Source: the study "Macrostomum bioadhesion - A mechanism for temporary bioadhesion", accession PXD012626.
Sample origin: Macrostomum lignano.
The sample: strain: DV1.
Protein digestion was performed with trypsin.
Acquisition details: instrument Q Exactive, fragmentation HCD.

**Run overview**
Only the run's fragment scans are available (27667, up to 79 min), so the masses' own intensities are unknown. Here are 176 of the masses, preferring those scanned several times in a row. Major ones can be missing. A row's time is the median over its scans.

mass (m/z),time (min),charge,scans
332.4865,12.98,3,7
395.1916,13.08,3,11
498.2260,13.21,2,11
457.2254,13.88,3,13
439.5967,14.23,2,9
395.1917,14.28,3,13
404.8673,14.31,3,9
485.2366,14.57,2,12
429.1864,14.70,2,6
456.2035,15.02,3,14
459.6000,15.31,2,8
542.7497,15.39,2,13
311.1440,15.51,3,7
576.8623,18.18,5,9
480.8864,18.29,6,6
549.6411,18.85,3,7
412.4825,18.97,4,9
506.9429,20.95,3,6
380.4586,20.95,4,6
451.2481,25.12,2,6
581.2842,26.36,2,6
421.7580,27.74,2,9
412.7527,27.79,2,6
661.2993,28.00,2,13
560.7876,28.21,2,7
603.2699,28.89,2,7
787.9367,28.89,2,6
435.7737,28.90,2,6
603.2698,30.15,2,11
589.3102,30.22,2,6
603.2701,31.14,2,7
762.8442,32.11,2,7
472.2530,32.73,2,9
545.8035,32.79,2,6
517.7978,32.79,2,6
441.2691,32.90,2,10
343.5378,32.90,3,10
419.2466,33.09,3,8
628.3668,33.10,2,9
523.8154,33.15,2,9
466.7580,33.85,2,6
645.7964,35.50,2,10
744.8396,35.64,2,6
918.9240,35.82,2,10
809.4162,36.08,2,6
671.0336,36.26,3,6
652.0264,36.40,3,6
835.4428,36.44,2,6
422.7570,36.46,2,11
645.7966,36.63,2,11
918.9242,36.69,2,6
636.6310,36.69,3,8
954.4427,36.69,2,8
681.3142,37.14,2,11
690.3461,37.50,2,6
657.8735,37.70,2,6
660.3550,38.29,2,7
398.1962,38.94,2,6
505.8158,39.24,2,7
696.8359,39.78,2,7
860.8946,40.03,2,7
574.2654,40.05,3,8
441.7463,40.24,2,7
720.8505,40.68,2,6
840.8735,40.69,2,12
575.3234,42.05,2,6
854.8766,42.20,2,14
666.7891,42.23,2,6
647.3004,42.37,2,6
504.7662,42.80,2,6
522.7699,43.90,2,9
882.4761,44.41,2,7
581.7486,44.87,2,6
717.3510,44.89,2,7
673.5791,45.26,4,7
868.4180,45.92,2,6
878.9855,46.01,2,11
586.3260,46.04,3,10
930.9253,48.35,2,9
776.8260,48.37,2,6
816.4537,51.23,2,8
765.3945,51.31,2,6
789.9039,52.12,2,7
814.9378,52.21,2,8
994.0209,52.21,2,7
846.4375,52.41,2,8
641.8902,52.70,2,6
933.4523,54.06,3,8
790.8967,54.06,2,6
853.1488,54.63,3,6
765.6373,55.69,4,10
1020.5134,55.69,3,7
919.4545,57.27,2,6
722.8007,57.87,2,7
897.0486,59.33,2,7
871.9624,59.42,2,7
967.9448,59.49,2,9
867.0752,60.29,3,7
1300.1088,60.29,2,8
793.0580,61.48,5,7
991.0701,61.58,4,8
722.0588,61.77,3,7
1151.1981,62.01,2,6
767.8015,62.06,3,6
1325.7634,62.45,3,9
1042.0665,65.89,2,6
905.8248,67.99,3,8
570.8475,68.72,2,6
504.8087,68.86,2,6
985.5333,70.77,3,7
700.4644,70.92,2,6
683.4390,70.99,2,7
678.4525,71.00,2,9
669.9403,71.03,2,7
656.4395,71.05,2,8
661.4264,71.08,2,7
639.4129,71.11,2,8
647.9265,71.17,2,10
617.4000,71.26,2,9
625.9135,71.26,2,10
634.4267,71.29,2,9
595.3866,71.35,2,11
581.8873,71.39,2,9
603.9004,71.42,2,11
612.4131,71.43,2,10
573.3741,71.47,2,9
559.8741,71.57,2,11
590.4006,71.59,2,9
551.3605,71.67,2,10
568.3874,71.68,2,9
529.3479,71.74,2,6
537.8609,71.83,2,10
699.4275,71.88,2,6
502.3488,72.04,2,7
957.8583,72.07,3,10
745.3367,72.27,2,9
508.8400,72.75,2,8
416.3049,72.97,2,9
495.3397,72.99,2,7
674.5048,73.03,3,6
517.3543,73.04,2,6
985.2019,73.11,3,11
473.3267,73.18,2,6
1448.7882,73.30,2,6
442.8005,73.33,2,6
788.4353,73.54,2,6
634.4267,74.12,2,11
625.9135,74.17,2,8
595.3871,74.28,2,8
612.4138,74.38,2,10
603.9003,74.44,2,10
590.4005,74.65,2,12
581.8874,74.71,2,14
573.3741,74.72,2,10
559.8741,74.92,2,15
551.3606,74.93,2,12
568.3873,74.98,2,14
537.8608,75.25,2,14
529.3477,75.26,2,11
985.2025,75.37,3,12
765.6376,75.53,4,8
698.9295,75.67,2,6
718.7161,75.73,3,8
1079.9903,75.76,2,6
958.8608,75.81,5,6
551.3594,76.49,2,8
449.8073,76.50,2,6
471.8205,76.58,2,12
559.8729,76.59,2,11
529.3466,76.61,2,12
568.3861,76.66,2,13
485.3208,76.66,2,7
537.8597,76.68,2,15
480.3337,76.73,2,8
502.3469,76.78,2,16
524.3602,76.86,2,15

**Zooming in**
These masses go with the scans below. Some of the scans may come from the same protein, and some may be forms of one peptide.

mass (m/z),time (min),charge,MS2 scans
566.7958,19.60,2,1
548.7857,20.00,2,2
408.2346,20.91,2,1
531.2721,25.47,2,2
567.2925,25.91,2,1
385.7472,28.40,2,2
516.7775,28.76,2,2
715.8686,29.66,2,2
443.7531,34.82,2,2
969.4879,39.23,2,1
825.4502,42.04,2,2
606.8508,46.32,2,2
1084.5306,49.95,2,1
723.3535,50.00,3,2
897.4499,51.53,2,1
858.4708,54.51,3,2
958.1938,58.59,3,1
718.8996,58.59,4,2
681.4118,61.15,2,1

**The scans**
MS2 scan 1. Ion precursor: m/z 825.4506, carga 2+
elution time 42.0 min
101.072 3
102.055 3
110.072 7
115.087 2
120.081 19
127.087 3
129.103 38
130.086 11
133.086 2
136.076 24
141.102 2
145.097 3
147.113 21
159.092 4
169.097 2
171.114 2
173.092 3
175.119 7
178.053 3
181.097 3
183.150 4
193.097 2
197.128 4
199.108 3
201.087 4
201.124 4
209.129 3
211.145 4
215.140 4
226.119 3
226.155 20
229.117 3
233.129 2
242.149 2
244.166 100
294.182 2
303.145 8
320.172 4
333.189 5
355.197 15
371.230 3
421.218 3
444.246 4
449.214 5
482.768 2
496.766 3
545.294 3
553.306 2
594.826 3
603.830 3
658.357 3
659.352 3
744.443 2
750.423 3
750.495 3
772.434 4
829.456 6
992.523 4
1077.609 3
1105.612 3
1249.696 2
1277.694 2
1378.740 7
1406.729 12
Peptide: YREPLIGYLTAEPK [confident]
Fragment assignments:
101.072 3 "?"
102.055 3 "imm E"
110.072 7 "?"
115.087 2 "?"
120.081 19 "?"
127.087 3 "?"
129.103 38 "y1-H2O"
130.086 11 "y1-NH3"
133.086 2 "?"
136.076 24 "imm Y"
141.102 2 "?"
145.097 3 "int. TA-CO"
147.113 21 "y1"
159.092 4 "?"
169.097 2 "?"
171.114 2 "int. IG"
173.092 3 "int. TA"
175.119 7 "?"
178.053 3 "?"
181.097 3 "?"
183.150 4 "int. PL-CO"
193.097 2 "?"
197.128 4 "int. LT-H2O"
199.108 3 "?"
201.087 4 "int. AE"
201.124 4 "?"
209.129 3 "?"
211.145 4 "int. PL"
215.140 4 "int. LT"
226.119 3 "?"
226.155 20 "y2-H2O"
229.117 3 "?"
233.129 2 "?"
242.149 2 "?"
244.166 100 "y2"
294.182 2 "?"
303.145 8 "b2-NH3"
320.172 4 "b2"
333.189 5 "?"
355.197 15 "y3-H2O"
371.230 3 "?"
421.218 3 "a3"
444.246 4 "y4"
449.214 5 "b3"
482.768 2 "?"
496.766 3 "b8++"
545.294 3 "y5"
553.306 2 "b9++"
594.826 3 "b10-H2O++"
603.830 3 "b10++"
658.357 3 "?"
659.352 3 "b5"
744.443 2 "a6"
750.423 3 "?"
750.495 3 "?"
772.434 4 "b6"
829.456 6 "b7"
992.523 4 "b8"
1077.609 3 "a9"
1105.612 3 "b9"
1249.696 2 "a11"
1277.694 2 "b11"
1378.740 7 "a12"
1406.729 12 "b12"

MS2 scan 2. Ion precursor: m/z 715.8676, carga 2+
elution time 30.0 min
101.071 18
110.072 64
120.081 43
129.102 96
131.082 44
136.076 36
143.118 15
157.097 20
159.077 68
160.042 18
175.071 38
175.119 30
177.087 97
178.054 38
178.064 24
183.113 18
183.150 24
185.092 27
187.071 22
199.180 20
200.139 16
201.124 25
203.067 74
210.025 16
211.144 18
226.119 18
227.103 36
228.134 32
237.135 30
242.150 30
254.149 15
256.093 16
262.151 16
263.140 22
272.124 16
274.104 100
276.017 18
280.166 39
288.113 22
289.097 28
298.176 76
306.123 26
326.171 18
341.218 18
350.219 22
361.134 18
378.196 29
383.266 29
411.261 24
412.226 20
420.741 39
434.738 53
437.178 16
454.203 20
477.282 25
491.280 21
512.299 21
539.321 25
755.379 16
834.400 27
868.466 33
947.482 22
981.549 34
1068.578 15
Peptide: KFVHENLLSADSA [confident]
Fragment assignments:
101.071 18 "?"
110.072 64 "imm H"
120.081 43 "imm F"
129.102 96 "?"
131.082 44 "?"
136.076 36 "?"
143.118 15 "?"
157.097 20 "?"
159.077 68 "y2-H2O"
160.042 18 "?"
175.071 38 "?"
175.119 30 "?"
177.087 97 "y2"
178.054 38 "?"
178.064 24 "?"
183.113 18 "?"
183.150 24 "?"
185.092 27 "?"
187.071 22 "?"
199.180 20 "?"
200.139 16 "?"
201.124 25 "?"
203.067 74 "?"
210.025 16 "?"
211.144 18 "?"
226.119 18 "?"
227.103 36 "?"
228.134 32 "?"
237.135 30 "?"
242.150 30 "?"
254.149 15 "?"
256.093 16 "?"
262.151 16 "?"
263.140 22 "?"
272.124 16 "?"
274.104 100 "y3-H2O"
276.017 18 "?"
280.166 39 "?"
288.113 22 "?"
289.097 28 "?"
298.176 76 "?"
306.123 26 "?"
326.171 18 "?"
341.218 18 "int. NLL"
350.219 22 "?"
361.134 18 "int. SADS"
378.196 29 "b6++"
383.266 29 "?"
411.261 24 "?"
412.226 20 "?"
420.741 39 "?"
434.738 53 "b7++"
437.178 16 "?"
454.203 20 "?"
477.282 25 "?"
491.280 21 "b8++"
512.299 21 "b4"
539.321 25 "?"
755.379 16 "b6"
834.400 27 "?"
868.466 33 "b7"
947.482 22 "?"
981.549 34 "b8"
1068.578 15 "b9"

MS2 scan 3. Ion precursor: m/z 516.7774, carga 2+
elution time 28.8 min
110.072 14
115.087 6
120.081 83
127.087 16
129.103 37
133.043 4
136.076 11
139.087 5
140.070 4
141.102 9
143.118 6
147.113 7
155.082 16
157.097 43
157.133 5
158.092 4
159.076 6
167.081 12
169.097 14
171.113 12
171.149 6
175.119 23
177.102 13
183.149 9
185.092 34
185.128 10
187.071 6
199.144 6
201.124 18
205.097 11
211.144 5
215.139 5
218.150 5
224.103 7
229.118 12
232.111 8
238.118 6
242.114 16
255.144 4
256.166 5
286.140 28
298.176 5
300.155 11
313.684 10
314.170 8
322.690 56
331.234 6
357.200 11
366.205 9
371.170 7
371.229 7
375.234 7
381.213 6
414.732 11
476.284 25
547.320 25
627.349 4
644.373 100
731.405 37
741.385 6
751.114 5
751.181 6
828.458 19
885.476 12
Peptide: FGPSPATSLR [confident]
Fragment assignments:
110.072 14 "?"
115.087 6 "?"
120.081 83 "imm F"
127.087 16 "int. GP-CO"
129.103 37 "?"
133.043 4 "?"
136.076 11 "?"
139.087 5 "?"
140.070 4 "?"
141.102 9 "int. PA-CO"
143.118 6 "?"
147.113 7 "?"
155.082 16 "int. GP"
157.097 43 "int. PS-CO"
157.133 5 "?"
158.092 4 "y1-NH3"
159.076 6 "?"
167.081 12 "int. PS-H2O"
169.097 14 "int. PA"
171.113 12 "?"
171.149 6 "?"
175.119 23 "y1"
177.102 13 "a2"
183.149 9 "?"
185.092 34 "int. PS"
185.128 10 "?"
187.071 6 "?"
199.144 6 "?"
201.124 18 "int. SL"
205.097 11 "b2"
211.144 5 "?"
215.139 5 "?"
218.150 5 "?"
224.103 7 "int. GPS-H2O"
229.118 12 "?"
232.111 8 "?"
238.118 6 "?"
242.114 16 "int. GPS"
255.144 4 "?"
256.166 5 "?"
286.140 28 "?"
298.176 5 "?"
300.155 11 "?"
313.684 10 "y6-H2O++"
314.170 8 "?"
322.690 56 "y6++"
331.234 6 "?"
357.200 11 "y7-H2O++"
366.205 9 "y7++"
371.170 7 "b4-H2O"
371.229 7 "?"
375.234 7 "y3"
381.213 6 "?"
414.732 11 "y8++"
476.284 25 "y4"
547.320 25 "y5"
627.349 4 "y6-NH3"
644.373 100 "y6"
731.405 37 "y7"
741.385 6 "?"
751.114 5 "?"
751.181 6 "?"
828.458 19 "y8"
885.476 12 "y9"

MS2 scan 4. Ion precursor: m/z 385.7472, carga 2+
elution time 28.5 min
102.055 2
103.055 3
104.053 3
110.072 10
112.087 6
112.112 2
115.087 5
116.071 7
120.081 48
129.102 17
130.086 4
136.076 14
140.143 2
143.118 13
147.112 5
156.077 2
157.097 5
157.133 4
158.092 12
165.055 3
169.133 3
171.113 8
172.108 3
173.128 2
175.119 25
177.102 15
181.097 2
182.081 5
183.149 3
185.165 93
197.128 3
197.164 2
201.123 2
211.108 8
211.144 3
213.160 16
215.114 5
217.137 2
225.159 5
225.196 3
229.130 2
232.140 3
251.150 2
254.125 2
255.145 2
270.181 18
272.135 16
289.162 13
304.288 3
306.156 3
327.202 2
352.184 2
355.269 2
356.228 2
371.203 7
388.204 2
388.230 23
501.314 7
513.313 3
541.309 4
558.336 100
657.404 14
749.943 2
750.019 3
Peptide: LVGLVGGR [confident]
Fragment assignments:
102.055 2 "?"
103.055 3 "?"
104.053 3 "?"
110.072 10 "?"
112.087 6 "imm R-NH3"
112.112 2 "?"
115.087 5 "?"
116.071 7 "?"
120.081 48 "?"
129.102 17 "int. VG-CO"
130.086 4 "?"
136.076 14 "?"
140.143 2 "?"
143.118 13 "int. GL-CO"
147.112 5 "?"
156.077 2 "?"
157.097 5 "int. VG"
157.133 4 "?"
158.092 12 "y1-NH3"
165.055 3 "?"
169.133 3 "?"
171.113 8 "int. GL"
172.108 3 "?"
173.128 2 "?"
175.119 25 "y1"
177.102 15 "?"
181.097 2 "?"
182.081 5 "?"
183.149 3 "?"
185.165 93 "a2"
197.128 3 "?"
197.164 2 "?"
201.123 2 "?"
211.108 8 "?"
211.144 3 "?"
213.160 16 "b2"
215.114 5 "y2-NH3"
217.137 2 "?"
225.159 5 "?"
225.196 3 "?"
229.130 2 "?"
232.140 3 "y2"
251.150 2 "?"
254.125 2 "?"
255.145 2 "?"
270.181 18 "b3"
272.135 16 "y3-NH3"
289.162 13 "y3"
304.288 3 "?"
306.156 3 "?"
327.202 2 "int. GLVG"
352.184 2 "?"
355.269 2 "?"
356.228 2 "?"
371.203 7 "y4-NH3"
388.204 2 "?"
388.230 23 "y4"
501.314 7 "y5"
513.313 3 "?"
541.309 4 "y6-NH3"
558.336 100 "y6"
657.404 14 "y7"
749.943 2 "?"
750.019 3 "?"

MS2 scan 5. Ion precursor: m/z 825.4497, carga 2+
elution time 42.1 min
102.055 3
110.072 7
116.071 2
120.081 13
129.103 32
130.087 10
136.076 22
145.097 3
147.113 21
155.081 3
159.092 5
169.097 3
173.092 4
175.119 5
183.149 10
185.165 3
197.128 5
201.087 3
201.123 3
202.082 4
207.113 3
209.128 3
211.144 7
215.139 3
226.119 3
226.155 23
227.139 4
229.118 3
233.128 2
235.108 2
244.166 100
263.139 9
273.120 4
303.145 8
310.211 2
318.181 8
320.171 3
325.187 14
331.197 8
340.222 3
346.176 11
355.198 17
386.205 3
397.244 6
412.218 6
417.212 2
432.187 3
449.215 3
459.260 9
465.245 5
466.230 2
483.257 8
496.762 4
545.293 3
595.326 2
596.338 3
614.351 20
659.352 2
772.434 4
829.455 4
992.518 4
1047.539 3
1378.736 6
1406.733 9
The same precursor as scan 1 and at about the same time. Recurring here: scan 1's b6, b7, b8, b8++, b12, y1, y2 and y5.
Peptide: YREPLIGYLTAEPK [confident]
Fragment assignments:
102.055 3 "imm E"
110.072 7 "?"
116.071 2 "?"
120.081 13 "?"
129.103 32 "y1-H2O"
130.087 10 "y1-NH3"
136.076 22 "imm Y"
145.097 3 "int. TA-CO"
147.113 21 "y1"
155.081 3 "int. TA-H2O"
159.092 5 "?"
169.097 3 "?"
173.092 4 "int. TA"
175.119 5 "?"
183.149 10 "int. PL-CO"
185.165 3 "?"
197.128 5 "int. LT-H2O"
201.087 3 "int. AE"
201.123 3 "?"
202.082 4 "?"
207.113 3 "?"
209.128 3 "?"
211.144 7 "int. PL"
215.139 3 "int. LT"
226.119 3 "?"
226.155 23 "y2-H2O"
227.139 4 "y2-NH3"
229.118 3 "?"
233.128 2 "?"
235.108 2 "?"
244.166 100 "y2"
263.139 9 "?"
273.120 4 "?"
303.145 8 "b2-NH3"
310.211 2 "?"
318.181 8 "?"
320.171 3 "b2"
325.187 14 "?"
331.197 8 "?"
340.222 3 "?"
346.176 11 "?"
355.198 17 "y3-H2O"
386.205 3 "?"
397.244 6 "?"
412.218 6 "?"
417.212 2 "?"
432.187 3 "b3-NH3"
449.215 3 "b3"
459.260 9 "?"
465.245 5 "?"
466.230 2 "?"
483.257 8 "?"
496.762 4 "b8++"
545.293 3 "y5"
595.326 2 "?"
596.338 3 "?"
614.351 20 "?"
659.352 2 "b5"
772.434 4 "b6"
829.455 4 "b7"
992.518 4 "b8"
1047.539 3 "?"
1378.736 6 "a12"
1406.733 9 "b12"

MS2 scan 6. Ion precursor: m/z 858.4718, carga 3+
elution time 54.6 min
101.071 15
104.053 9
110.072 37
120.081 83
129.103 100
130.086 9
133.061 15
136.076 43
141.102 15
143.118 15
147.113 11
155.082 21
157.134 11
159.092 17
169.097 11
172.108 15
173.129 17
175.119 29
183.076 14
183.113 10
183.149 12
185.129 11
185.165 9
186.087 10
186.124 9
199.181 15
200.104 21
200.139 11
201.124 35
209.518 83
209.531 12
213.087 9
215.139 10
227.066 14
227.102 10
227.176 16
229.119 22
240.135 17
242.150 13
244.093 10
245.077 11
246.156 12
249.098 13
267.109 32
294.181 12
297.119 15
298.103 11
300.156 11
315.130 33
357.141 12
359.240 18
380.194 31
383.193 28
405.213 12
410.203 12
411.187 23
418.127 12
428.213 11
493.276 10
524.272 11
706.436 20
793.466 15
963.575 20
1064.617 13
Peptide: QADILLANSLDLGNATGLSPHLLAR [probable]
Fragment assignments:
101.071 15 "a1"
104.053 9 "?"
110.072 37 "imm H"
120.081 83 "?"
129.103 100 "?"
130.086 9 "?"
133.061 15 "?"
136.076 43 "?"
141.102 15 "?"
143.118 15 "?"
147.113 11 "?"
155.082 21 "?"
157.134 11 "?"
159.092 17 "?"
169.097 11 "?"
172.108 15 "a2"
173.129 17 "?"
175.119 29 "y1"
183.076 14 "b2-NH3"
183.113 10 "?"
183.149 12 "?"
185.129 11 "?"
185.165 9 "?"
186.087 10 "?"
186.124 9 "?"
199.181 15 "?"
200.104 21 "b2"
200.139 11 "?"
201.124 35 "?"
209.518 83 "?"
209.531 12 "?"
213.087 9 "?"
215.139 10 "?"
227.066 14 "?"
227.102 10 "?"
227.176 16 "?"
229.119 22 "?"
240.135 17 "?"
242.150 13 "?"
244.093 10 "?"
245.077 11 "?"
246.156 12 "y2"
249.098 13 "?"
267.109 32 "?"
294.181 12 "?"
297.119 15 "b3-H2O"
298.103 11 "b3-NH3"
300.156 11 "int. ADI"
315.130 33 "b3"
357.141 12 "?"
359.240 18 "y3"
380.194 31 "?"
383.193 28 "?"
405.213 12 "?"
410.203 12 "b4-H2O"
411.187 23 "b4-NH3"
418.127 12 "?"
428.213 11 "b4"
493.276 10 "?"
524.272 11 "b5-NH3"
706.436 20 "y6"
793.466 15 "y7"
963.575 20 "y9"
1064.617 13 "y10"

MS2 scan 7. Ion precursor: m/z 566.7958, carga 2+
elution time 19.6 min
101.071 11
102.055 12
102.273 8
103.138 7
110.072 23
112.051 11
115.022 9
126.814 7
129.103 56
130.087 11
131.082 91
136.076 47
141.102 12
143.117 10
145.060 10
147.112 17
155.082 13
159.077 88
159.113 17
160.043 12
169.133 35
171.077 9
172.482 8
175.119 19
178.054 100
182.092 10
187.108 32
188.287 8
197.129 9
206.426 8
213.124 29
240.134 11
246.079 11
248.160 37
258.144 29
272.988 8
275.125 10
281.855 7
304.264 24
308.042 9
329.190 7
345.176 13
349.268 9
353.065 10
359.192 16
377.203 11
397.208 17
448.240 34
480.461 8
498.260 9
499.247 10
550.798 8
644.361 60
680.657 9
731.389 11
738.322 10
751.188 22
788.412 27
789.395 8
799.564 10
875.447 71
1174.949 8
Peptide: SAVSGSPVAETK [confident]
Fragment assignments:
101.071 11 "?"
102.055 12 "imm E"
102.273 8 "?"
103.138 7 "?"
110.072 23 "?"
112.051 11 "?"
115.022 9 "?"
126.814 7 "?"
129.103 56 "y1-H2O"
130.087 11 "y1-NH3"
131.082 91 "a2"
136.076 47 "?"
141.102 12 "?"
143.117 10 "?"
145.060 10 "int. SG"
147.112 17 "y1"
155.082 13 "?"
159.077 88 "b2"
159.113 17 "int. VS-CO"
160.043 12 "?"
169.133 35 "int. PV-CO"
171.077 9 "?"
172.482 8 "?"
175.119 19 "?"
178.054 100 "?"
182.092 10 "?"
187.108 32 "int. VS"
188.287 8 "?"
197.129 9 "int. PV"
206.426 8 "?"
213.124 29 "?"
240.134 11 "b3-H2O"
246.079 11 "?"
248.160 37 "y2"
258.144 29 "b3"
272.988 8 "?"
275.125 10 "?"
281.855 7 "?"
304.264 24 "?"
308.042 9 "?"
329.190 7 "?"
345.176 13 "b4"
349.268 9 "?"
353.065 10 "?"
359.192 16 "y3-H2O"
377.203 11 "y3"
397.208 17 "int. PVAE"
448.240 34 "y4"
480.461 8 "?"
498.260 9 "?"
499.247 10 "?"
550.798 8 "?"
644.361 60 "y6"
680.657 9 "?"
731.389 11 "y7"
738.322 10 "?"
751.188 22 "?"
788.412 27 "y8"
789.395 8 "?"
799.564 10 "?"
875.447 71 "y9"
1174.949 8 "?"

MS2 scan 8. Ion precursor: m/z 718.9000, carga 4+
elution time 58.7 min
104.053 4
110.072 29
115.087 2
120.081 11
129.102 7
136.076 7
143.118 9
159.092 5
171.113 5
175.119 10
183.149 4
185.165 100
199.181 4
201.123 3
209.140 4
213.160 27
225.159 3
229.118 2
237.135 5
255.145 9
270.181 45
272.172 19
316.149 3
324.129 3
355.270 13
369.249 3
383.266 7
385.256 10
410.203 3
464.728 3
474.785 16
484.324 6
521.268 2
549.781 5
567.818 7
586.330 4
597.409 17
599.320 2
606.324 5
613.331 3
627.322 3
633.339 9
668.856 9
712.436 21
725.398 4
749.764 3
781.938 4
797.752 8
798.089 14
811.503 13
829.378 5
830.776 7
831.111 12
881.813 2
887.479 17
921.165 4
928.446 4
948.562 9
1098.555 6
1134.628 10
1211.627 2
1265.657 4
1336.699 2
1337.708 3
Compared with scan 4, the neutral mass is about 2102.09 Da heavier. Shared peaks include that scan's b2, b3 and y1.
Peptide: LVGLVGGREQVSDLLAMGEHVDLVIPR [confident]
Fragment assignments:
104.053 4 "imm M"
110.072 29 "imm H"
115.087 2 "?"
120.081 11 "?"
129.102 7 "?"
136.076 7 "?"
143.118 9 "int. GL-CO"
159.092 5 "?"
171.113 5 "int. GL"
175.119 10 "y1"
183.149 4 "?"
185.165 100 "a2"
199.181 4 "?"
201.123 3 "int. DL-CO"
209.140 4 "int. HV-CO"
213.160 27 "b2"
225.159 3 "?"
229.118 2 "int. DL"
237.135 5 "int. HV"
255.145 9 "y2-NH3"
270.181 45 "b3"
272.172 19 "y2"
316.149 3 "int. SDL"
324.129 3 "int. GEH"
355.270 13 "a4"
369.249 3 "int. VGLV"
383.266 7 "b4"
385.256 10 "y3"
410.203 3 "?"
464.728 3 "?"
474.785 16 "y8++"
484.324 6 "y4"
521.268 2 "?"
549.781 5 "?"
567.818 7 "y10++"
586.330 4 "?"
597.409 17 "y5"
599.320 2 "?"
606.324 5 "?"
613.331 3 "?"
627.322 3 "?"
633.339 9 "y11++"
668.856 9 "y12++"
712.436 21 "y6"
725.398 4 "y13++"
749.764 3 "?"
781.938 4 "y14++"
797.752 8 "y22+++"
798.089 14 "y22+++ isotope"
811.503 13 "y7"
829.378 5 "?"
830.776 7 "y23+++"
831.111 12 "y23+++ isotope"
881.813 2 "?"
887.479 17 "y25+++"
921.165 4 "?"
928.446 4 "?"
948.562 9 "y8"
1098.555 6 "?"
1134.628 10 "y10"
1211.627 2 "?"
1265.657 4 "y11"
1336.699 2 "y12"
1337.708 3 "y12 isotope"

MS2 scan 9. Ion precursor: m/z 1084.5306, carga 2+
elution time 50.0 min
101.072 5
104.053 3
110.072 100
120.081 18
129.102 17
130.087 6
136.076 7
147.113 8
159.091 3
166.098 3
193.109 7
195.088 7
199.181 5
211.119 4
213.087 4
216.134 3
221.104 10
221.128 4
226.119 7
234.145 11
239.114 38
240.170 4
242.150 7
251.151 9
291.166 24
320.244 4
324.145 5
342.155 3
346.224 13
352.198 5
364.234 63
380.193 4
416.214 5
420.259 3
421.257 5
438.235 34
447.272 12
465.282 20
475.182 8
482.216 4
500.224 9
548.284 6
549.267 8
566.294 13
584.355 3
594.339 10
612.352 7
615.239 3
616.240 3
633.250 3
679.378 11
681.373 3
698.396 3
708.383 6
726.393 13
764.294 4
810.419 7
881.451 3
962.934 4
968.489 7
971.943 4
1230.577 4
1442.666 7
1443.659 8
Peptide: LLHTFNPDFDSAMLQFGSK [confident]
Fragment assignments:
101.072 5 "imm Q"
104.053 3 "imm M"
110.072 100 "imm H"
120.081 18 "imm F"
129.102 17 "y1-H2O"
130.087 6 "y1-NH3"
136.076 7 "?"
147.113 8 "y1"
159.091 3 "?"
166.098 3 "?"
193.109 7 "?"
195.088 7 "?"
199.181 5 "a2"
211.119 4 "int. HT-CO"
213.087 4 "int. PD"
216.134 3 "y2-H2O"
221.104 10 "int. HT-H2O"
221.128 4 "?"
226.119 7 "?"
234.145 11 "y2"
239.114 38 "int. HT"
240.170 4 "?"
242.150 7 "int. LQ"
251.151 9 "int. LH"
291.166 24 "y3"
320.244 4 "?"
324.145 5 "?"
342.155 3 "?"
346.224 13 "b3-H2O"
352.198 5 "int. LHT"
364.234 63 "b3"
380.193 4 "?"
416.214 5 "?"
420.259 3 "?"
421.257 5 "?"
438.235 34 "y4"
447.272 12 "b4-H2O"
465.282 20 "b4"
475.182 8 "int. PDFD"
482.216 4 "?"
500.224 9 "int. HTFN"
548.284 6 "y5-H2O"
549.267 8 "y5-NH3"
566.294 13 "y5"
584.355 3 "a5"
594.339 10 "b5-H2O"
612.352 7 "b5"
615.239 3 "?"
616.240 3 "?"
633.250 3 "int. PDFDSA"
679.378 11 "y6"
681.373 3 "?"
698.396 3 "a6"
708.383 6 "b6-H2O"
726.393 13 "b6"
764.294 4 "?"
810.419 7 "y7"
881.451 3 "y8"
962.934 4 "y17-NH3++"
968.489 7 "y9"
971.943 4 "?"
1230.577 4 "y11"
1442.666 7 "y13"
1443.659 8 "y13 isotope"

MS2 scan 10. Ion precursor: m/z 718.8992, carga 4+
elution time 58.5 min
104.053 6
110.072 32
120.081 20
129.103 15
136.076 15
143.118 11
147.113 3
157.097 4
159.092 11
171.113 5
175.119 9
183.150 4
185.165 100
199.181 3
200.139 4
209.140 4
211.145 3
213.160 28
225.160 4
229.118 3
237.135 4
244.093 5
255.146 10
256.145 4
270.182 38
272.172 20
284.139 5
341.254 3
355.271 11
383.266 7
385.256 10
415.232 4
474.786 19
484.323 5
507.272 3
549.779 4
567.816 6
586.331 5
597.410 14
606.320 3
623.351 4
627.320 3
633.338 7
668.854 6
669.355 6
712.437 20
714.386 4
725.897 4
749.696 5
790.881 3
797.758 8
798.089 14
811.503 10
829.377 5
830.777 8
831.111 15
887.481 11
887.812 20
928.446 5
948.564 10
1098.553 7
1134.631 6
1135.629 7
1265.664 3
The same precursor as scan 8 and at about the same time. Recurring here: that scan's y10, y10++, y11, y11++, y12++, y22+++, y23+++ and y25+++.
Peptide: LVGLVGGREQVSDLLAMGEHVDLVIPR [confident]
Fragment assignments:
104.053 6 "imm M"
110.072 32 "imm H"
120.081 20 "?"
129.103 15 "int. VG-CO"
136.076 15 "?"
143.118 11 "int. GL-CO"
147.113 3 "?"
157.097 4 "int. VG"
159.092 11 "?"
171.113 5 "int. GL"
175.119 9 "y1"
183.150 4 "int. IP-CO"
185.165 100 "a2"
199.181 3 "?"
200.139 4 "?"
209.140 4 "int. HV-CO"
211.145 3 "int. IP"
213.160 28 "b2"
225.160 4 "?"
229.118 3 "int. DL"
237.135 4 "int. HV"
244.093 5 "?"
255.146 10 "y2-NH3"
256.145 4 "?"
270.182 38 "b3"
272.172 20 "y2"
284.139 5 "?"
341.254 3 "?"
355.271 11 "a4"
383.266 7 "b4"
385.256 10 "y3"
415.232 4 "?"
474.786 19 "y8++"
484.323 5 "y4"
507.272 3 "?"
549.779 4 "?"
567.816 6 "y10++"
586.331 5 "?"
597.410 14 "y5"
606.320 3 "?"
623.351 4 "?"
627.320 3 "?"
633.338 7 "y11++"
668.854 6 "y12++"
669.355 6 "y12++ isotope"
712.437 20 "y6"
714.386 4 "?"
725.897 4 "?"
749.696 5 "?"
790.881 3 "?"
797.758 8 "y22+++"
798.089 14 "y22+++ isotope"
811.503 10 "y7"
829.377 5 "?"
830.777 8 "y23+++"
831.111 15 "y23+++ isotope"
887.481 11 "y25+++"
887.812 20 "y25+++ isotope"
928.446 5 "?"
948.564 10 "y8"
1098.553 7 "?"
1134.631 6 "y10"
1135.629 7 "y10 isotope"
1265.664 3 "y11"

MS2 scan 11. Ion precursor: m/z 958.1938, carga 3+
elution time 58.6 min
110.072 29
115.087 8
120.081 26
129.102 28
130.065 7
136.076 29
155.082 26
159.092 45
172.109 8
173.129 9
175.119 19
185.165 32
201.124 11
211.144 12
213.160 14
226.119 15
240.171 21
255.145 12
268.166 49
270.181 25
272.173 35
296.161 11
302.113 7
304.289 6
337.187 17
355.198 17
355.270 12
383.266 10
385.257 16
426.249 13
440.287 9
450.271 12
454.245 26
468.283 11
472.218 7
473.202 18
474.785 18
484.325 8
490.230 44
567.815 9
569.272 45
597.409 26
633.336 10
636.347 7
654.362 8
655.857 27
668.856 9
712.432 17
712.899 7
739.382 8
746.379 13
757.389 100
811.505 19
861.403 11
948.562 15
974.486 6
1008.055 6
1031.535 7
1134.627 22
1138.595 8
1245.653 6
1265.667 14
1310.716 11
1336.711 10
The same neutral mass as scan 10, in a different charge state and at about the same time. Shared peaks include scan 10's y7, y8, y8++, y10, y10++, y11, y11++ and y12++.
Peptide: LVGLVGGREQVSDLLAMGEHVDLVIPR [confident]
Fragment assignments:
110.072 29 "imm H"
115.087 8 "?"
120.081 26 "?"
129.102 28 "?"
130.065 7 "?"
136.076 29 "?"
155.082 26 "?"
159.092 45 "?"
172.109 8 "?"
173.129 9 "?"
175.119 19 "y1"
185.165 32 "a2"
201.124 11 "?"
211.144 12 "?"
213.160 14 "b2"
226.119 15 "?"
240.171 21 "?"
255.145 12 "y2-NH3"
268.166 49 "?"
270.181 25 "b3"
272.173 35 "y2"
296.161 11 "?"
302.113 7 "?"
304.289 6 "?"
337.187 17 "?"
355.198 17 "?"
355.270 12 "a4"
383.266 10 "b4"
385.257 16 "y3"
426.249 13 "?"
440.287 9 "?"
450.271 12 "?"
454.245 26 "?"
468.283 11 "?"
472.218 7 "?"
473.202 18 "?"
474.785 18 "y8++"
484.325 8 "y4"
490.230 44 "?"
567.815 9 "y10++"
569.272 45 "?"
597.409 26 "y5"
633.336 10 "y11++"
636.347 7 "?"
654.362 8 "?"
655.857 27 "b13++"
668.856 9 "y12++"
712.432 17 "y6"
712.899 7 "?"
739.382 8 "?"
746.379 13 "?"
757.389 100 "?"
811.505 19 "y7"
861.403 11 "?"
948.562 15 "y8"
974.486 6 "?"
1008.055 6 "?"
1031.535 7 "b20++"
1134.627 22 "y10"
1138.595 8 "b22++"
1245.653 6 "y23++"
1265.667 14 "y11"
1310.716 11 "b13"
1336.711 10 "y12"

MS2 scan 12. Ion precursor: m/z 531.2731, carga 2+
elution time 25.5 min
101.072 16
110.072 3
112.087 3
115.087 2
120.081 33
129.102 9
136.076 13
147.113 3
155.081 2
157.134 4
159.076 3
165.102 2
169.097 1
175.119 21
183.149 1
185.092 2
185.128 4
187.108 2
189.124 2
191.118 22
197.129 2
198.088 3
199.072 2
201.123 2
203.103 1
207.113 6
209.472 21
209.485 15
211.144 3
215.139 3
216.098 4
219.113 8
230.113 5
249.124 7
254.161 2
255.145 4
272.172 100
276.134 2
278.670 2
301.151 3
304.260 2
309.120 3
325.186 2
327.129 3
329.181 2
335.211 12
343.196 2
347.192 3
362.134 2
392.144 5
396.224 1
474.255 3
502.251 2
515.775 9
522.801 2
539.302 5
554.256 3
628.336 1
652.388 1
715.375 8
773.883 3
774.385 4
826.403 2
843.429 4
Peptide: AFQSQIDPR [confident]
Fragment assignments:
101.072 16 "imm Q"
110.072 3 "?"
112.087 3 "imm R-NH3"
115.087 2 "?"
120.081 33 "imm F"
129.102 9 "?"
136.076 13 "?"
147.113 3 "?"
155.081 2 "?"
157.134 4 "?"
159.076 3 "?"
165.102 2 "?"
169.097 1 "?"
175.119 21 "y1"
183.149 1 "?"
185.092 2 "?"
185.128 4 "?"
187.108 2 "?"
189.124 2 "?"
191.118 22 "a2"
197.129 2 "?"
198.088 3 "int. QS-H2O"
199.072 2 "?"
201.123 2 "?"
203.103 1 "?"
207.113 6 "?"
209.472 21 "?"
209.485 15 "?"
211.144 3 "?"
215.139 3 "?"
216.098 4 "int. QS"
219.113 8 "b2"
230.113 5 "?"
249.124 7 "?"
254.161 2 "y2-H2O"
255.145 4 "y2-NH3"
272.172 100 "y2"
276.134 2 "int. FQ"
278.670 2 "?"
301.151 3 "?"
304.260 2 "?"
309.120 3 "?"
325.186 2 "?"
327.129 3 "?"
329.181 2 "int. SQI"
335.211 12 "?"
343.196 2 "?"
347.192 3 "?"
362.134 2 "?"
392.144 5 "?"
396.224 1 "?"
474.255 3 "?"
502.251 2 "?"
515.775 9 "?"
522.801 2 "?"
539.302 5 "?"
554.256 3 "?"
628.336 1 "y5"
652.388 1 "?"
715.375 8 "y6"
773.883 3 "?"
774.385 4 "?"
826.403 2 "y7-NH3"
843.429 4 "y7"

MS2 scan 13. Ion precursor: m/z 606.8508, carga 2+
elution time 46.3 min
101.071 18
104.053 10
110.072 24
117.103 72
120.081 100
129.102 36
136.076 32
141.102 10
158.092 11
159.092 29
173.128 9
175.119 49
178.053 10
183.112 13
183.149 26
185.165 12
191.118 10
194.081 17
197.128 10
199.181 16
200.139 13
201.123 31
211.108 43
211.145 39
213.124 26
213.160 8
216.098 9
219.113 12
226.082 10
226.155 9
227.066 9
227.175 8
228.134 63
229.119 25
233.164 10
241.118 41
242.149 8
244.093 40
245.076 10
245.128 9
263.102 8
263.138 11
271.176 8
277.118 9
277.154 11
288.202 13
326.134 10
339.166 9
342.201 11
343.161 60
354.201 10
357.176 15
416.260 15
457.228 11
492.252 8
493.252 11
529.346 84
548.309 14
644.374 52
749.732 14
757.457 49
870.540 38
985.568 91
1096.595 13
Peptide: VQDLLDLQIR [confident]
Fragment assignments:
101.071 18 "imm Q"
104.053 10 "?"
110.072 24 "?"
117.103 72 "?"
120.081 100 "?"
129.102 36 "?"
136.076 32 "?"
141.102 10 "?"
158.092 11 "y1-NH3"
159.092 29 "?"
173.128 9 "?"
175.119 49 "y1"
178.053 10 "?"
183.112 13 "?"
183.149 26 "?"
185.165 12 "?"
191.118 10 "?"
194.081 17 "?"
197.128 10 "?"
199.181 16 "int. LL-CO"
200.139 13 "a2"
201.123 31 "int. DL-CO"
211.108 43 "b2-NH3"
211.145 39 "?"
213.124 26 "?"
213.160 8 "?"
216.098 9 "int. QD-CO"
219.113 12 "?"
226.082 10 "?"
226.155 9 "?"
227.066 9 "?"
227.175 8 "int. LL"
228.134 63 "b2"
229.119 25 "int. DL"
233.164 10 "?"
241.118 41 "?"
242.149 8 "int. LQ"
244.093 40 "int. QD"
245.076 10 "?"
245.128 9 "?"
263.102 8 "?"
263.138 11 "?"
271.176 8 "y2-NH3"
277.118 9 "?"
277.154 11 "?"
288.202 13 "y2"
326.134 10 "b3-NH3"
339.166 9 "?"
342.201 11 "int. DLL"
343.161 60 "b3"
354.201 10 "?"
357.176 15 "int. QDL"
416.260 15 "y3"
457.228 11 "int. DLLD"
492.252 8 "?"
493.252 11 "?"
529.346 84 "y4"
548.309 14 "y9-H2O++"
644.374 52 "y5"
749.732 14 "?"
757.457 49 "y6"
870.540 38 "y7"
985.568 91 "y8"
1096.595 13 "y9-NH3"

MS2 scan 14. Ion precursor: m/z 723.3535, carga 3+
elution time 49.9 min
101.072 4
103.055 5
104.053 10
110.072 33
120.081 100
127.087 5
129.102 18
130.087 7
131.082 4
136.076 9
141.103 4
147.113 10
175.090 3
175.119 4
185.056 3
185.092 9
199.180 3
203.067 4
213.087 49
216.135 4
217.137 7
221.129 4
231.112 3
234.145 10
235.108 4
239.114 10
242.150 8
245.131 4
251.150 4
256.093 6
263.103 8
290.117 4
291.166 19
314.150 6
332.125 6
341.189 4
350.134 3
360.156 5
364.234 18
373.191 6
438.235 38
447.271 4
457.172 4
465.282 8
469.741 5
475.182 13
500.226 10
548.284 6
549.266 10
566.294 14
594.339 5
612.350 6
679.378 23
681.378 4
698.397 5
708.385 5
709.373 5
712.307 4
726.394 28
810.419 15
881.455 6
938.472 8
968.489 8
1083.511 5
Same neutral mass as scan 9, at another charge and at about the same time. Recurring here: scan 9's y2, y3, y4, y5, y6, y7, y8 and y9.
Peptide: LLHTFNPDFDSAMLQFGSK [confident]
Fragment assignments:
101.072 4 "imm Q"
103.055 5 "?"
104.053 10 "imm M"
110.072 33 "imm H"
120.081 100 "imm F"
127.087 5 "?"
129.102 18 "y1-H2O"
130.087 7 "y1-NH3"
131.082 4 "?"
136.076 9 "?"
141.103 4 "?"
147.113 10 "y1"
175.090 3 "?"
175.119 4 "?"
185.056 3 "int. DS-H2O"
185.092 9 "int. PD-CO"
199.180 3 "a2"
203.067 4 "int. DS"
213.087 49 "int. PD"
216.135 4 "y2-H2O"
217.137 7 "int. ML-CO"
221.129 4 "?"
231.112 3 "?"
234.145 10 "y2"
235.108 4 "int. DF-CO"
239.114 10 "int. HT"
242.150 8 "int. LQ"
245.131 4 "int. ML"
251.150 4 "int. LH"
256.093 6 "?"
263.103 8 "int. DF"
290.117 4 "int. SAM"
291.166 19 "y3"
314.150 6 "?"
332.125 6 "int. FDS-H2O"
341.189 4 "?"
350.134 3 "int. FDS"
360.156 5 "int. PDF"
364.234 18 "b3"
373.191 6 "int. MLQ"
438.235 38 "y4"
447.271 4 "b4-H2O"
457.172 4 "?"
465.282 8 "b4"
469.741 5 "b8++"
475.182 13 "int. PDFD"
500.226 10 "int. HTFN"
548.284 6 "y5-H2O"
549.266 10 "y5-NH3"
566.294 14 "y5"
594.339 5 "b5-H2O"
612.350 6 "b5"
679.378 23 "y6"
681.378 4 "?"
698.397 5 "a6"
708.385 5 "b6-H2O"
709.373 5 "b6-NH3"
712.307 4 "?"
726.394 28 "b6"
810.419 15 "y7"
881.455 6 "y8"
938.472 8 "b8"
968.489 8 "y9"
1083.511 5 "y10"

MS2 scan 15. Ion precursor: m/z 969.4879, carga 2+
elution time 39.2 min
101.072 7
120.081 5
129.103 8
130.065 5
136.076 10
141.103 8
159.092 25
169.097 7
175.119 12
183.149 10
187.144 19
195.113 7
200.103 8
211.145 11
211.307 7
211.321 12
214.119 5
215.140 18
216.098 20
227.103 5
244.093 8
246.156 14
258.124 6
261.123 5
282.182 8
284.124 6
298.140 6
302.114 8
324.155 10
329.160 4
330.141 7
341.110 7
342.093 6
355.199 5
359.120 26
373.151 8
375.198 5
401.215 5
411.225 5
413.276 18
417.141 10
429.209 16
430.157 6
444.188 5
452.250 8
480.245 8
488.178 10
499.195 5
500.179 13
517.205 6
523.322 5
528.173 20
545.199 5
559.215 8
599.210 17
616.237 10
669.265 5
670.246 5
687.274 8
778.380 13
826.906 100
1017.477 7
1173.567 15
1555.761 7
Peptide: TLAPPEGVGVEQQAWEAR [probable]
Fragment assignments:
101.072 7 "imm Q"
120.081 5 "?"
129.103 8 "?"
130.065 5 "?"
136.076 10 "?"
141.103 8 "?"
159.092 25 "imm W"
169.097 7 "?"
175.119 12 "y1"
183.149 10 "?"
187.144 19 "a2"
195.113 7 "?"
200.103 8 "?"
211.145 11 "?"
211.307 7 "?"
211.321 12 "?"
214.119 5 "int. GVG"
215.140 18 "b2"
216.098 20 "?"
227.103 5 "?"
244.093 8 "?"
246.156 14 "y2"
258.124 6 "?"
261.123 5 "?"
282.182 8 "int. LAP"
284.124 6 "int. PEG"
298.140 6 "?"
302.114 8 "?"
324.155 10 "int. PPE"
329.160 4 "?"
330.141 7 "?"
341.110 7 "?"
342.093 6 "?"
355.199 5 "?"
359.120 26 "?"
373.151 8 "?"
375.198 5 "y3"
401.215 5 "?"
411.225 5 "?"
413.276 18 "?"
417.141 10 "?"
429.209 16 "?"
430.157 6 "?"
444.188 5 "?"
452.250 8 "?"
480.245 8 "int. PPEGV"
488.178 10 "?"
499.195 5 "?"
500.179 13 "?"
517.205 6 "?"
523.322 5 "?"
528.173 20 "?"
545.199 5 "?"
559.215 8 "?"
599.210 17 "?"
616.237 10 "?"
669.265 5 "?"
670.246 5 "?"
687.274 8 "?"
778.380 13 "y14++"
826.906 100 "y15++"
1017.477 7 "y8"
1173.567 15 "y10"
1555.761 7 "y14"

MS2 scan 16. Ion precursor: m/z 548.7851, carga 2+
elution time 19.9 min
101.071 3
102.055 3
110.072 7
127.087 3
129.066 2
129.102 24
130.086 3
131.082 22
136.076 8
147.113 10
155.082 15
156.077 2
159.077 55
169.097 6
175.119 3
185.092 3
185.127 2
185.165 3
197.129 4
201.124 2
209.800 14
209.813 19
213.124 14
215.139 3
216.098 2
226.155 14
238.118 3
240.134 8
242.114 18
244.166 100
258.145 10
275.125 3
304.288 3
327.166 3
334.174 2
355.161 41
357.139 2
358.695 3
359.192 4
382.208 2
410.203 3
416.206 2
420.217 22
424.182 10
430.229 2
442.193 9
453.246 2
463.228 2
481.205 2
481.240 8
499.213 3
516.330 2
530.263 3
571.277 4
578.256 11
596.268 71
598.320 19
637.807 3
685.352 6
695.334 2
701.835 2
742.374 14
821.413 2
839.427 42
Peptide: SAVPGSPAADPK [confident]
Fragment assignments:
101.071 3 "?"
102.055 3 "?"
110.072 7 "?"
127.087 3 "int. PG-CO"
129.066 2 "?"
129.102 24 "y1-H2O"
130.086 3 "y1-NH3"
131.082 22 "a2"
136.076 8 "?"
147.113 10 "y1"
155.082 15 "int. PG"
156.077 2 "?"
159.077 55 "b2"
169.097 6 "int. PA"
175.119 3 "?"
185.092 3 "int. SP"
185.127 2 "?"
185.165 3 "?"
197.129 4 "int. VP"
201.124 2 "?"
209.800 14 "?"
209.813 19 "?"
213.124 14 "?"
215.139 3 "?"
216.098 2 "?"
226.155 14 "y2-H2O"
238.118 3 "?"
240.134 8 "b3-H2O"
242.114 18 "int. PGS"
244.166 100 "y2"
258.145 10 "b3"
275.125 3 "?"
304.288 3 "?"
327.166 3 "int. SPAA"
334.174 2 "y7-H2O++"
355.161 41 "int. PAAD"
357.139 2 "?"
358.695 3 "?"
359.192 4 "y3"
382.208 2 "?"
410.203 3 "int. PGSPA"
416.206 2 "?"
420.217 22 "y9++"
424.182 10 "?"
430.229 2 "y4"
442.193 9 "?"
453.246 2 "?"
463.228 2 "?"
481.205 2 "?"
481.240 8 "b6-H2O"
499.213 3 "?"
516.330 2 "?"
530.263 3 "?"
571.277 4 "?"
578.256 11 "?"
596.268 71 "?"
598.320 19 "y6"
637.807 3 "?"
685.352 6 "y7"
695.334 2 "?"
701.835 2 "?"
742.374 14 "y8"
821.413 2 "y9-H2O"
839.427 42 "y9"

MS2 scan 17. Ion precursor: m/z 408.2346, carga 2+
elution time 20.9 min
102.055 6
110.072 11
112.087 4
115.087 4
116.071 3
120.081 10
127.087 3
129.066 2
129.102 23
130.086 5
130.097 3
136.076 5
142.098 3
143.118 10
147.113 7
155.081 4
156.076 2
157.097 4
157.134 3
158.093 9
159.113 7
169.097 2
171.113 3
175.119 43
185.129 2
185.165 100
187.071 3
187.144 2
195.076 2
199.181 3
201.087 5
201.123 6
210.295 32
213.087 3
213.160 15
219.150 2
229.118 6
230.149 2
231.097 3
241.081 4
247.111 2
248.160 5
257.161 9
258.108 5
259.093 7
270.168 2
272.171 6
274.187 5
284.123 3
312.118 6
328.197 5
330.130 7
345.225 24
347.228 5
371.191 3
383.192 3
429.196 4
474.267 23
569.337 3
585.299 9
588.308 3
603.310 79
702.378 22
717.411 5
Peptide: LVEEAVR [confident]
Fragment assignments:
102.055 6 "imm E"
110.072 11 "?"
112.087 4 "imm R-NH3"
115.087 4 "?"
116.071 3 "?"
120.081 10 "?"
127.087 3 "?"
129.066 2 "?"
129.102 23 "?"
130.086 5 "?"
130.097 3 "?"
136.076 5 "?"
142.098 3 "?"
143.118 10 "int. AV-CO"
147.113 7 "?"
155.081 4 "?"
156.076 2 "?"
157.097 4 "?"
157.134 3 "?"
158.093 9 "y1-NH3"
159.113 7 "?"
169.097 2 "?"
171.113 3 "int. AV"
175.119 43 "y1"
185.129 2 "?"
185.165 100 "a2"
187.071 3 "?"
187.144 2 "?"
195.076 2 "?"
199.181 3 "?"
201.087 5 "int. EA"
201.123 6 "int. VE-CO"
210.295 32 "?"
213.087 3 "?"
213.160 15 "b2"
219.150 2 "?"
229.118 6 "int. VE"
230.149 2 "?"
231.097 3 "int. EE-CO"
241.081 4 "int. EE-H2O"
247.111 2 "?"
248.160 5 "?"
257.161 9 "y2-NH3"
258.108 5 "?"
259.093 7 "int. EE"
270.168 2 "?"
272.171 6 "?"
274.187 5 "y2"
284.123 3 "?"
312.118 6 "int. EEA-H2O"
328.197 5 "y3-NH3"
330.130 7 "int. EEA"
345.225 24 "y3"
347.228 5 "?"
371.191 3 "?"
383.192 3 "?"
429.196 4 "int. VEEA"
474.267 23 "y4"
569.337 3 "?"
585.299 9 "y5-H2O"
588.308 3 "?"
603.310 79 "y5"
702.378 22 "y6"
717.411 5 "?"

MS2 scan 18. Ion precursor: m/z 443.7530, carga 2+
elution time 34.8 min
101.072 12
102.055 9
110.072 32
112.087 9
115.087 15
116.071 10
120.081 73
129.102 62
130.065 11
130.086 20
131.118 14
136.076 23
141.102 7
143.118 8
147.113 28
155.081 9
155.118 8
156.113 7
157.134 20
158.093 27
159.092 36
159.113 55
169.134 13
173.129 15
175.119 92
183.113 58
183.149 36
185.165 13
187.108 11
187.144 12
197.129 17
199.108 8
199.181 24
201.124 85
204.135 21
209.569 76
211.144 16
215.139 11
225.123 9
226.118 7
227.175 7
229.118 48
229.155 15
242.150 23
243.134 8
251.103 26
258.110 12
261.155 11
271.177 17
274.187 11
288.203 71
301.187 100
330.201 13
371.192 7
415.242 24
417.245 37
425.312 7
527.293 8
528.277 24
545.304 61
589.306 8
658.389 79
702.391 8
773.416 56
Peptide: LDLQELR [confident]
Fragment assignments:
101.072 12 "imm Q"
102.055 9 "imm E"
110.072 32 "?"
112.087 9 "imm R-NH3"
115.087 15 "?"
116.071 10 "?"
120.081 73 "?"
129.102 62 "?"
130.065 11 "?"
130.086 20 "?"
131.118 14 "?"
136.076 23 "?"
141.102 7 "?"
143.118 8 "?"
147.113 28 "?"
155.081 9 "?"
155.118 8 "?"
156.113 7 "?"
157.134 20 "?"
158.093 27 "y1-NH3"
159.092 36 "?"
159.113 55 "?"
169.134 13 "?"
173.129 15 "?"
175.119 92 "y1"
183.113 58 "?"
183.149 36 "?"
185.165 13 "?"
187.108 11 "?"
187.144 12 "?"
197.129 17 "?"
199.108 8 "?"
199.181 24 "?"
201.124 85 "a2"
204.135 21 "?"
209.569 76 "?"
211.144 16 "?"
215.139 11 "?"
225.123 9 "?"
226.118 7 "?"
227.175 7 "?"
229.118 48 "b2"
229.155 15 "?"
242.150 23 "?"
243.134 8 "?"
251.103 26 "?"
258.110 12 "?"
261.155 11 "?"
271.177 17 "y2-NH3"
274.187 11 "?"
288.203 71 "y2"
301.187 100 "?"
330.201 13 "?"
371.192 7 "int. LQE"
415.242 24 "?"
417.245 37 "y3"
425.312 7 "?"
527.293 8 "y4-H2O"
528.277 24 "y4-NH3"
545.304 61 "y4"
589.306 8 "?"
658.389 79 "y5"
702.391 8 "?"
773.416 56 "y6"

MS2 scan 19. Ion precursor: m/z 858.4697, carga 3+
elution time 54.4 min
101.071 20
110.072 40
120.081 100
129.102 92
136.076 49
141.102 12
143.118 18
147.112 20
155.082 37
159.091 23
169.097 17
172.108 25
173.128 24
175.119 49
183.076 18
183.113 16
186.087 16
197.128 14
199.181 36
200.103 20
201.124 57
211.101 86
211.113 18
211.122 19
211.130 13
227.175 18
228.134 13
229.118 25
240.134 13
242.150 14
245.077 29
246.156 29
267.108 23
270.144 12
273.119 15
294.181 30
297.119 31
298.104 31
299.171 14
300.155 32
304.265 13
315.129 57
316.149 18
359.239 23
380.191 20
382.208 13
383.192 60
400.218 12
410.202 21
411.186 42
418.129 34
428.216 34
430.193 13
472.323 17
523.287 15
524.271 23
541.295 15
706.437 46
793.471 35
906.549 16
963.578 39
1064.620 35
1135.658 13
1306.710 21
Same precursor as scan 6 and at about the same time. Recurring here: that scan's b4, y1, y2, y3, y6, y7, y9 and y10.
Peptide: QADILLANSLDLGNATGLSPHLLAR [confident]
Fragment assignments:
101.071 20 "a1"
110.072 40 "imm H"
120.081 100 "?"
129.102 92 "?"
136.076 49 "?"
141.102 12 "?"
143.118 18 "?"
147.112 20 "?"
155.082 37 "?"
159.091 23 "?"
169.097 17 "?"
172.108 25 "a2"
173.128 24 "?"
175.119 49 "y1"
183.076 18 "b2-NH3"
183.113 16 "?"
186.087 16 "?"
197.128 14 "?"
199.181 36 "?"
200.103 20 "b2"
201.124 57 "?"
211.101 86 "?"
211.113 18 "?"
211.122 19 "?"
211.130 13 "?"
227.175 18 "?"
228.134 13 "?"
229.118 25 "?"
240.134 13 "?"
242.150 14 "?"
245.077 29 "?"
246.156 29 "y2"
267.108 23 "?"
270.144 12 "?"
273.119 15 "int. ANS"
294.181 30 "?"
297.119 31 "b3-H2O"
298.104 31 "b3-NH3"
299.171 14 "int. LAN"
300.155 32 "int. ADI"
304.265 13 "?"
315.129 57 "b3"
316.149 18 "int. SLD"
359.239 23 "y3"
380.191 20 "?"
382.208 13 "?"
383.192 60 "?"
400.218 12 "a4"
410.202 21 "b4-H2O"
411.186 42 "b4-NH3"
418.129 34 "?"
428.216 34 "b4"
430.193 13 "int. NSLD"
472.323 17 "y4"
523.287 15 "b5-H2O"
524.271 23 "b5-NH3"
541.295 15 "b5"
706.437 46 "y6"
793.471 35 "y7"
906.549 16 "y8"
963.578 39 "y9"
1064.620 35 "y10"
1135.658 13 "y11"
1306.710 21 "y13"

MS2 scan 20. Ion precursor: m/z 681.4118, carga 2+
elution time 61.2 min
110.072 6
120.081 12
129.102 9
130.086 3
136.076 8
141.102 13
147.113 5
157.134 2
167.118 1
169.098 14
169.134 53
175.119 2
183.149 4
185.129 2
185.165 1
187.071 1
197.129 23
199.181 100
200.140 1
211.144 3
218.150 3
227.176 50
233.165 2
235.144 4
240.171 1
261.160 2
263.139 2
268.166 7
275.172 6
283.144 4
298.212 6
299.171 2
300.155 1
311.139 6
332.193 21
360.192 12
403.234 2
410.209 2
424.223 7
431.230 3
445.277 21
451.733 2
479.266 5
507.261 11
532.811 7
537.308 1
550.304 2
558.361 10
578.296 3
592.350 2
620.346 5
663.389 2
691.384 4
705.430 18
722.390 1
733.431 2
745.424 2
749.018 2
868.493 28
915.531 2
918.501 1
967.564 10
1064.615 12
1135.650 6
Peptide: LIAPVYFILGGAK [confident]
Fragment assignments:
110.072 6 "?"
120.081 12 "imm F"
129.102 9 "y1-H2O"
130.086 3 "y1-NH3"
136.076 8 "imm Y"
141.102 13 "int. AP-CO"
147.113 5 "y1"
157.134 2 "int. IA-CO"
167.118 1 "?"
169.098 14 "int. AP"
169.134 53 "int. PV-CO"
175.119 2 "?"
183.149 4 "?"
185.129 2 "int. IA"
185.165 1 "?"
187.071 1 "?"
197.129 23 "int. PV"
199.181 100 "a2"
200.140 1 "y2-H2O"
211.144 3 "?"
218.150 3 "y2"
227.176 50 "b2"
233.165 2 "int. FI-CO"
235.144 4 "int. VY-CO"
240.171 1 "?"
261.160 2 "int. FI"
263.139 2 "int. VY"
268.166 7 "int. APV"
275.172 6 "y3"
283.144 4 "int. YF-CO"
298.212 6 "b3"
299.171 2 "int. LGGA"
300.155 1 "?"
311.139 6 "int. YF"
332.193 21 "y4"
360.192 12 "int. PVY"
403.234 2 "?"
410.209 2 "int. VYF"
424.223 7 "int. YFI"
431.230 3 "int. APVY"
445.277 21 "y5"
451.733 2 "?"
479.266 5 "?"
507.261 11 "int. PVYF"
532.811 7 "y10++"
537.308 1 "int. YFIL"
550.304 2 "?"
558.361 10 "y6"
578.296 3 "?"
592.350 2 "?"
620.346 5 "int. PVYFI"
663.389 2 "?"
691.384 4 "?"
705.430 18 "y7"
722.390 1 "?"
733.431 2 "int. PVYFIL"
745.424 2 "?"
749.018 2 "?"
868.493 28 "y8"
915.531 2 "?"
918.501 1 "?"
967.564 10 "y9"
1064.615 12 "y10"
1135.650 6 "y11"

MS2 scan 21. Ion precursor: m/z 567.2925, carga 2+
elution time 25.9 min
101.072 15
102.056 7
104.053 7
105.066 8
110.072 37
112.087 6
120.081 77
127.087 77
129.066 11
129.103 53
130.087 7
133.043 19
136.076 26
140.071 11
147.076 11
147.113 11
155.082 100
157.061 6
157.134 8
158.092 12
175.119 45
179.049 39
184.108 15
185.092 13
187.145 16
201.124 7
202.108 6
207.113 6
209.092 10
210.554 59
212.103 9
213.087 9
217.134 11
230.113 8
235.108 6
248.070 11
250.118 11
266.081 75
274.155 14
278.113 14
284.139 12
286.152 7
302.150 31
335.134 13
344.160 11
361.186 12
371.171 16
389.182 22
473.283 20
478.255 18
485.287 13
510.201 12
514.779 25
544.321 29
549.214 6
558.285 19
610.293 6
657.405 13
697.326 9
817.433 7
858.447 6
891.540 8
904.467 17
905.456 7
Peptide: QTSC(cam)LAGLQR [confident]
Fragment assignments:
101.072 15 "a1"
102.056 7 "?"
104.053 7 "?"
105.066 8 "?"
110.072 37 "?"
112.087 6 "imm R-NH3"
120.081 77 "?"
127.087 77 "?"
129.066 11 "?"
129.103 53 "?"
130.087 7 "?"
133.043 19 "imm C(cam)"
136.076 26 "?"
140.071 11 "?"
147.076 11 "?"
147.113 11 "?"
155.082 100 "?"
157.061 6 "?"
157.134 8 "?"
158.092 12 "y1-NH3"
175.119 45 "y1"
179.049 39 "?"
184.108 15 "?"
185.092 13 "?"
187.145 16 "?"
201.124 7 "?"
202.108 6 "?"
207.113 6 "?"
209.092 10 "?"
210.554 59 "?"
212.103 9 "b2-H2O"
213.087 9 "b2-NH3"
217.134 11 "?"
230.113 8 "b2"
235.108 6 "?"
248.070 11 "?"
250.118 11 "?"
266.081 75 "?"
274.155 14 "?"
278.113 14 "?"
284.139 12 "?"
286.152 7 "y2-NH3"
302.150 31 "?"
335.134 13 "?"
344.160 11 "?"
361.186 12 "?"
371.171 16 "?"
389.182 22 "?"
473.283 20 "y4"
478.255 18 "?"
485.287 13 "?"
510.201 12 "?"
514.779 25 "?"
544.321 29 "y5"
549.214 6 "?"
558.285 19 "p-H2O++"
610.293 6 "?"
657.405 13 "y6"
697.326 9 "?"
817.433 7 "y7"
858.447 6 "?"
891.540 8 "?"
904.467 17 "y8"
905.456 7 "?"

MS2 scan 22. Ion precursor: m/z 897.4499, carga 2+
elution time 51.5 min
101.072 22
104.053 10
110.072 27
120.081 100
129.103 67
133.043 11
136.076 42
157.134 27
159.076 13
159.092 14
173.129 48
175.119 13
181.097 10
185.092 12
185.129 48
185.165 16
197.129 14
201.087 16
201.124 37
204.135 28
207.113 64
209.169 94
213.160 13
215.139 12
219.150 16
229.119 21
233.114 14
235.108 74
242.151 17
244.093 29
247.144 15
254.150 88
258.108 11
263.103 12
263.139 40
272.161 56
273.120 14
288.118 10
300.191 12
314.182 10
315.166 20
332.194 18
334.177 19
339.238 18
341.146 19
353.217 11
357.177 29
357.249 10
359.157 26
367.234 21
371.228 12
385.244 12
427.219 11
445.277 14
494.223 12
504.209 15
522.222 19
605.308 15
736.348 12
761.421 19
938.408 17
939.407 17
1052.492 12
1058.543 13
Peptide: LASIVEQISDMC(cam)LQGK via the M+2 peak [possible]; else LASIVEQ(deam)ISDMC(cam)LQGK via the M+1 peak [possible]
Either deamidation, or the instrument picked a heavier isotope.
Fragment assignments (first sequence):
101.072 22 "imm Q"
104.053 10 "imm M"
110.072 27 "?"
120.081 100 "?"
129.103 67 "y1-H2O"
133.043 11 "imm C(cam)"
136.076 42 "?"
157.134 27 "a2"
159.076 13 "?"
159.092 14 "?"
173.129 48 "?"
175.119 13 "?"
181.097 10 "?"
185.092 12 "?"
185.129 48 "b2"
185.165 16 "?"
197.129 14 "?"
201.087 16 "?"
201.124 37 "?"
204.135 28 "y2"
207.113 64 "?"
209.169 94 "?"
213.160 13 "?"
215.139 12 "?"
219.150 16 "?"
229.119 21 "?"
233.114 14 "?"
235.108 74 "?"
242.151 17 "?"
244.093 29 "?"
247.144 15 "?"
254.150 88 "b3-H2O"
258.108 11 "?"
263.103 12 "?"
263.139 40 "?"
272.161 56 "b3"
273.120 14 "?"
288.118 10 "?"
300.191 12 "int. SIV"
314.182 10 "y3-H2O"
315.166 20 "y3-NH3"
332.194 18 "y3"
334.177 19 "?"
339.238 18 "?"
341.146 19 "?"
353.217 11 "?"
357.177 29 "int. VEQ"
357.249 10 "a4"
359.157 26 "?"
367.234 21 "b4-H2O"
371.228 12 "int. ASIV"
385.244 12 "b4"
427.219 11 "?"
445.277 14 "y4"
494.223 12 "?"
504.209 15 "?"
522.222 19 "?"
605.308 15 "y5"
736.348 12 "y6"
761.421 19 "?"
938.408 17 "y8"
939.407 17 "y8 isotope"
1052.492 12 "?"
1058.543 13 "?"

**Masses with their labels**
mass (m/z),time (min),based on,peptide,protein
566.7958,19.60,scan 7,SAVSGSPVAETK,Delta-1-pyrroline-5-carboxylate synthase (A0A267FIF3)
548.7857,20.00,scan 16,SAVPGSPAADPK,a variant or close relative of Delta-1-pyrroline-5-carboxylate synthase (A0A267FIF3)
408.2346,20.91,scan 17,LVEEAVR,Delta-1-pyrroline-5-carboxylate synthase (A0A267FIF3)
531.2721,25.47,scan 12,AFQSQIDPR,Delta-1-pyrroline-5-carboxylate synthase (A0A267FIF3)
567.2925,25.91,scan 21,QTSC(cam)LAGLQR,Alpha-mannosidase (A0A267GG73)
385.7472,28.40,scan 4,LVGLVGGR,Delta-1-pyrroline-5-carboxylate synthase (A0A267FIF3)
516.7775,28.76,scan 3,FGPSPATSLR,Delta-1-pyrroline-5-carboxylate synthase (A0A267FIF3)
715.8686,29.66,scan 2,KFVHENLLSADSA,Delta-1-pyrroline-5-carboxylate synthase (A0A267FIF3)
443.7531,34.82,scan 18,LDLQELR,Calcyclin-binding protein (A0A1I8IF87)
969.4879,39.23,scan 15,TLAPPEGVGVEQQAWEAR,Delta-1-pyrroline-5-carboxylate synthase (A0A267FIF3)
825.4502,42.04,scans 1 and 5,YREPLIGYLTAEPK,Alpha-mannosidase (A0A267GG73)
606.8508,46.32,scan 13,VQDLLDLQIR,Calcyclin-binding protein (A0A1I8IF87)
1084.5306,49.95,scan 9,LLHTFNPDFDSAMLQFGSK,Delta-1-pyrroline-5-carboxylate synthase (A0A267FIF3)
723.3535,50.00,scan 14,LLHTFNPDFDSAMLQFGSK,Delta-1-pyrroline-5-carboxylate synthase (A0A267FIF3)
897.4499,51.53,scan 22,LASIVEQISDMC(cam)LQGK via the M+2 peak (uncertain),Delta-1-pyrroline-5-carboxylate synthase (A0A267FIF3)
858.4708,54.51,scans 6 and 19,QADILLANSLDLGNATGLSPHLLAR,Delta-1-pyrroline-5-carboxylate synthase (A0A267FIF3)
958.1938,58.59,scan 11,LVGLVGGREQVSDLLAMGEHVDLVIPR,Delta-1-pyrroline-5-carboxylate synthase (A0A267FIF3)
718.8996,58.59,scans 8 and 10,LVGLVGGREQVSDLLAMGEHVDLVIPR,Delta-1-pyrroline-5-carboxylate synthase (A0A267FIF3)
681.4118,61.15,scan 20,LIAPVYFILGGAK,ceramidase (A0A1I8JQR0)

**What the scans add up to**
- Scans 1, 5 and 21: 2 peptides of Alpha-mannosidase (BOX15_Mlig003312g2, A0A267GG73). These scans cover residues 380-389 and 872-885 of its 1015 residues.
- Scans 2, 3, 4, 6, 7, 8, 9, 10, 11, 12, 14, 15, 16, 17, 19 and 22: 12 peptides of Delta-1-pyrroline-5-carboxylate synthase (BOX15_Mlig006424g2, A0A267FIF3) or of its close relatives.
- Scans 13 and 18: 2 peptides of Calcyclin-binding protein (A0A1I8IF87). These scans cover residues 12-18 and 29-38 of its 565 residues.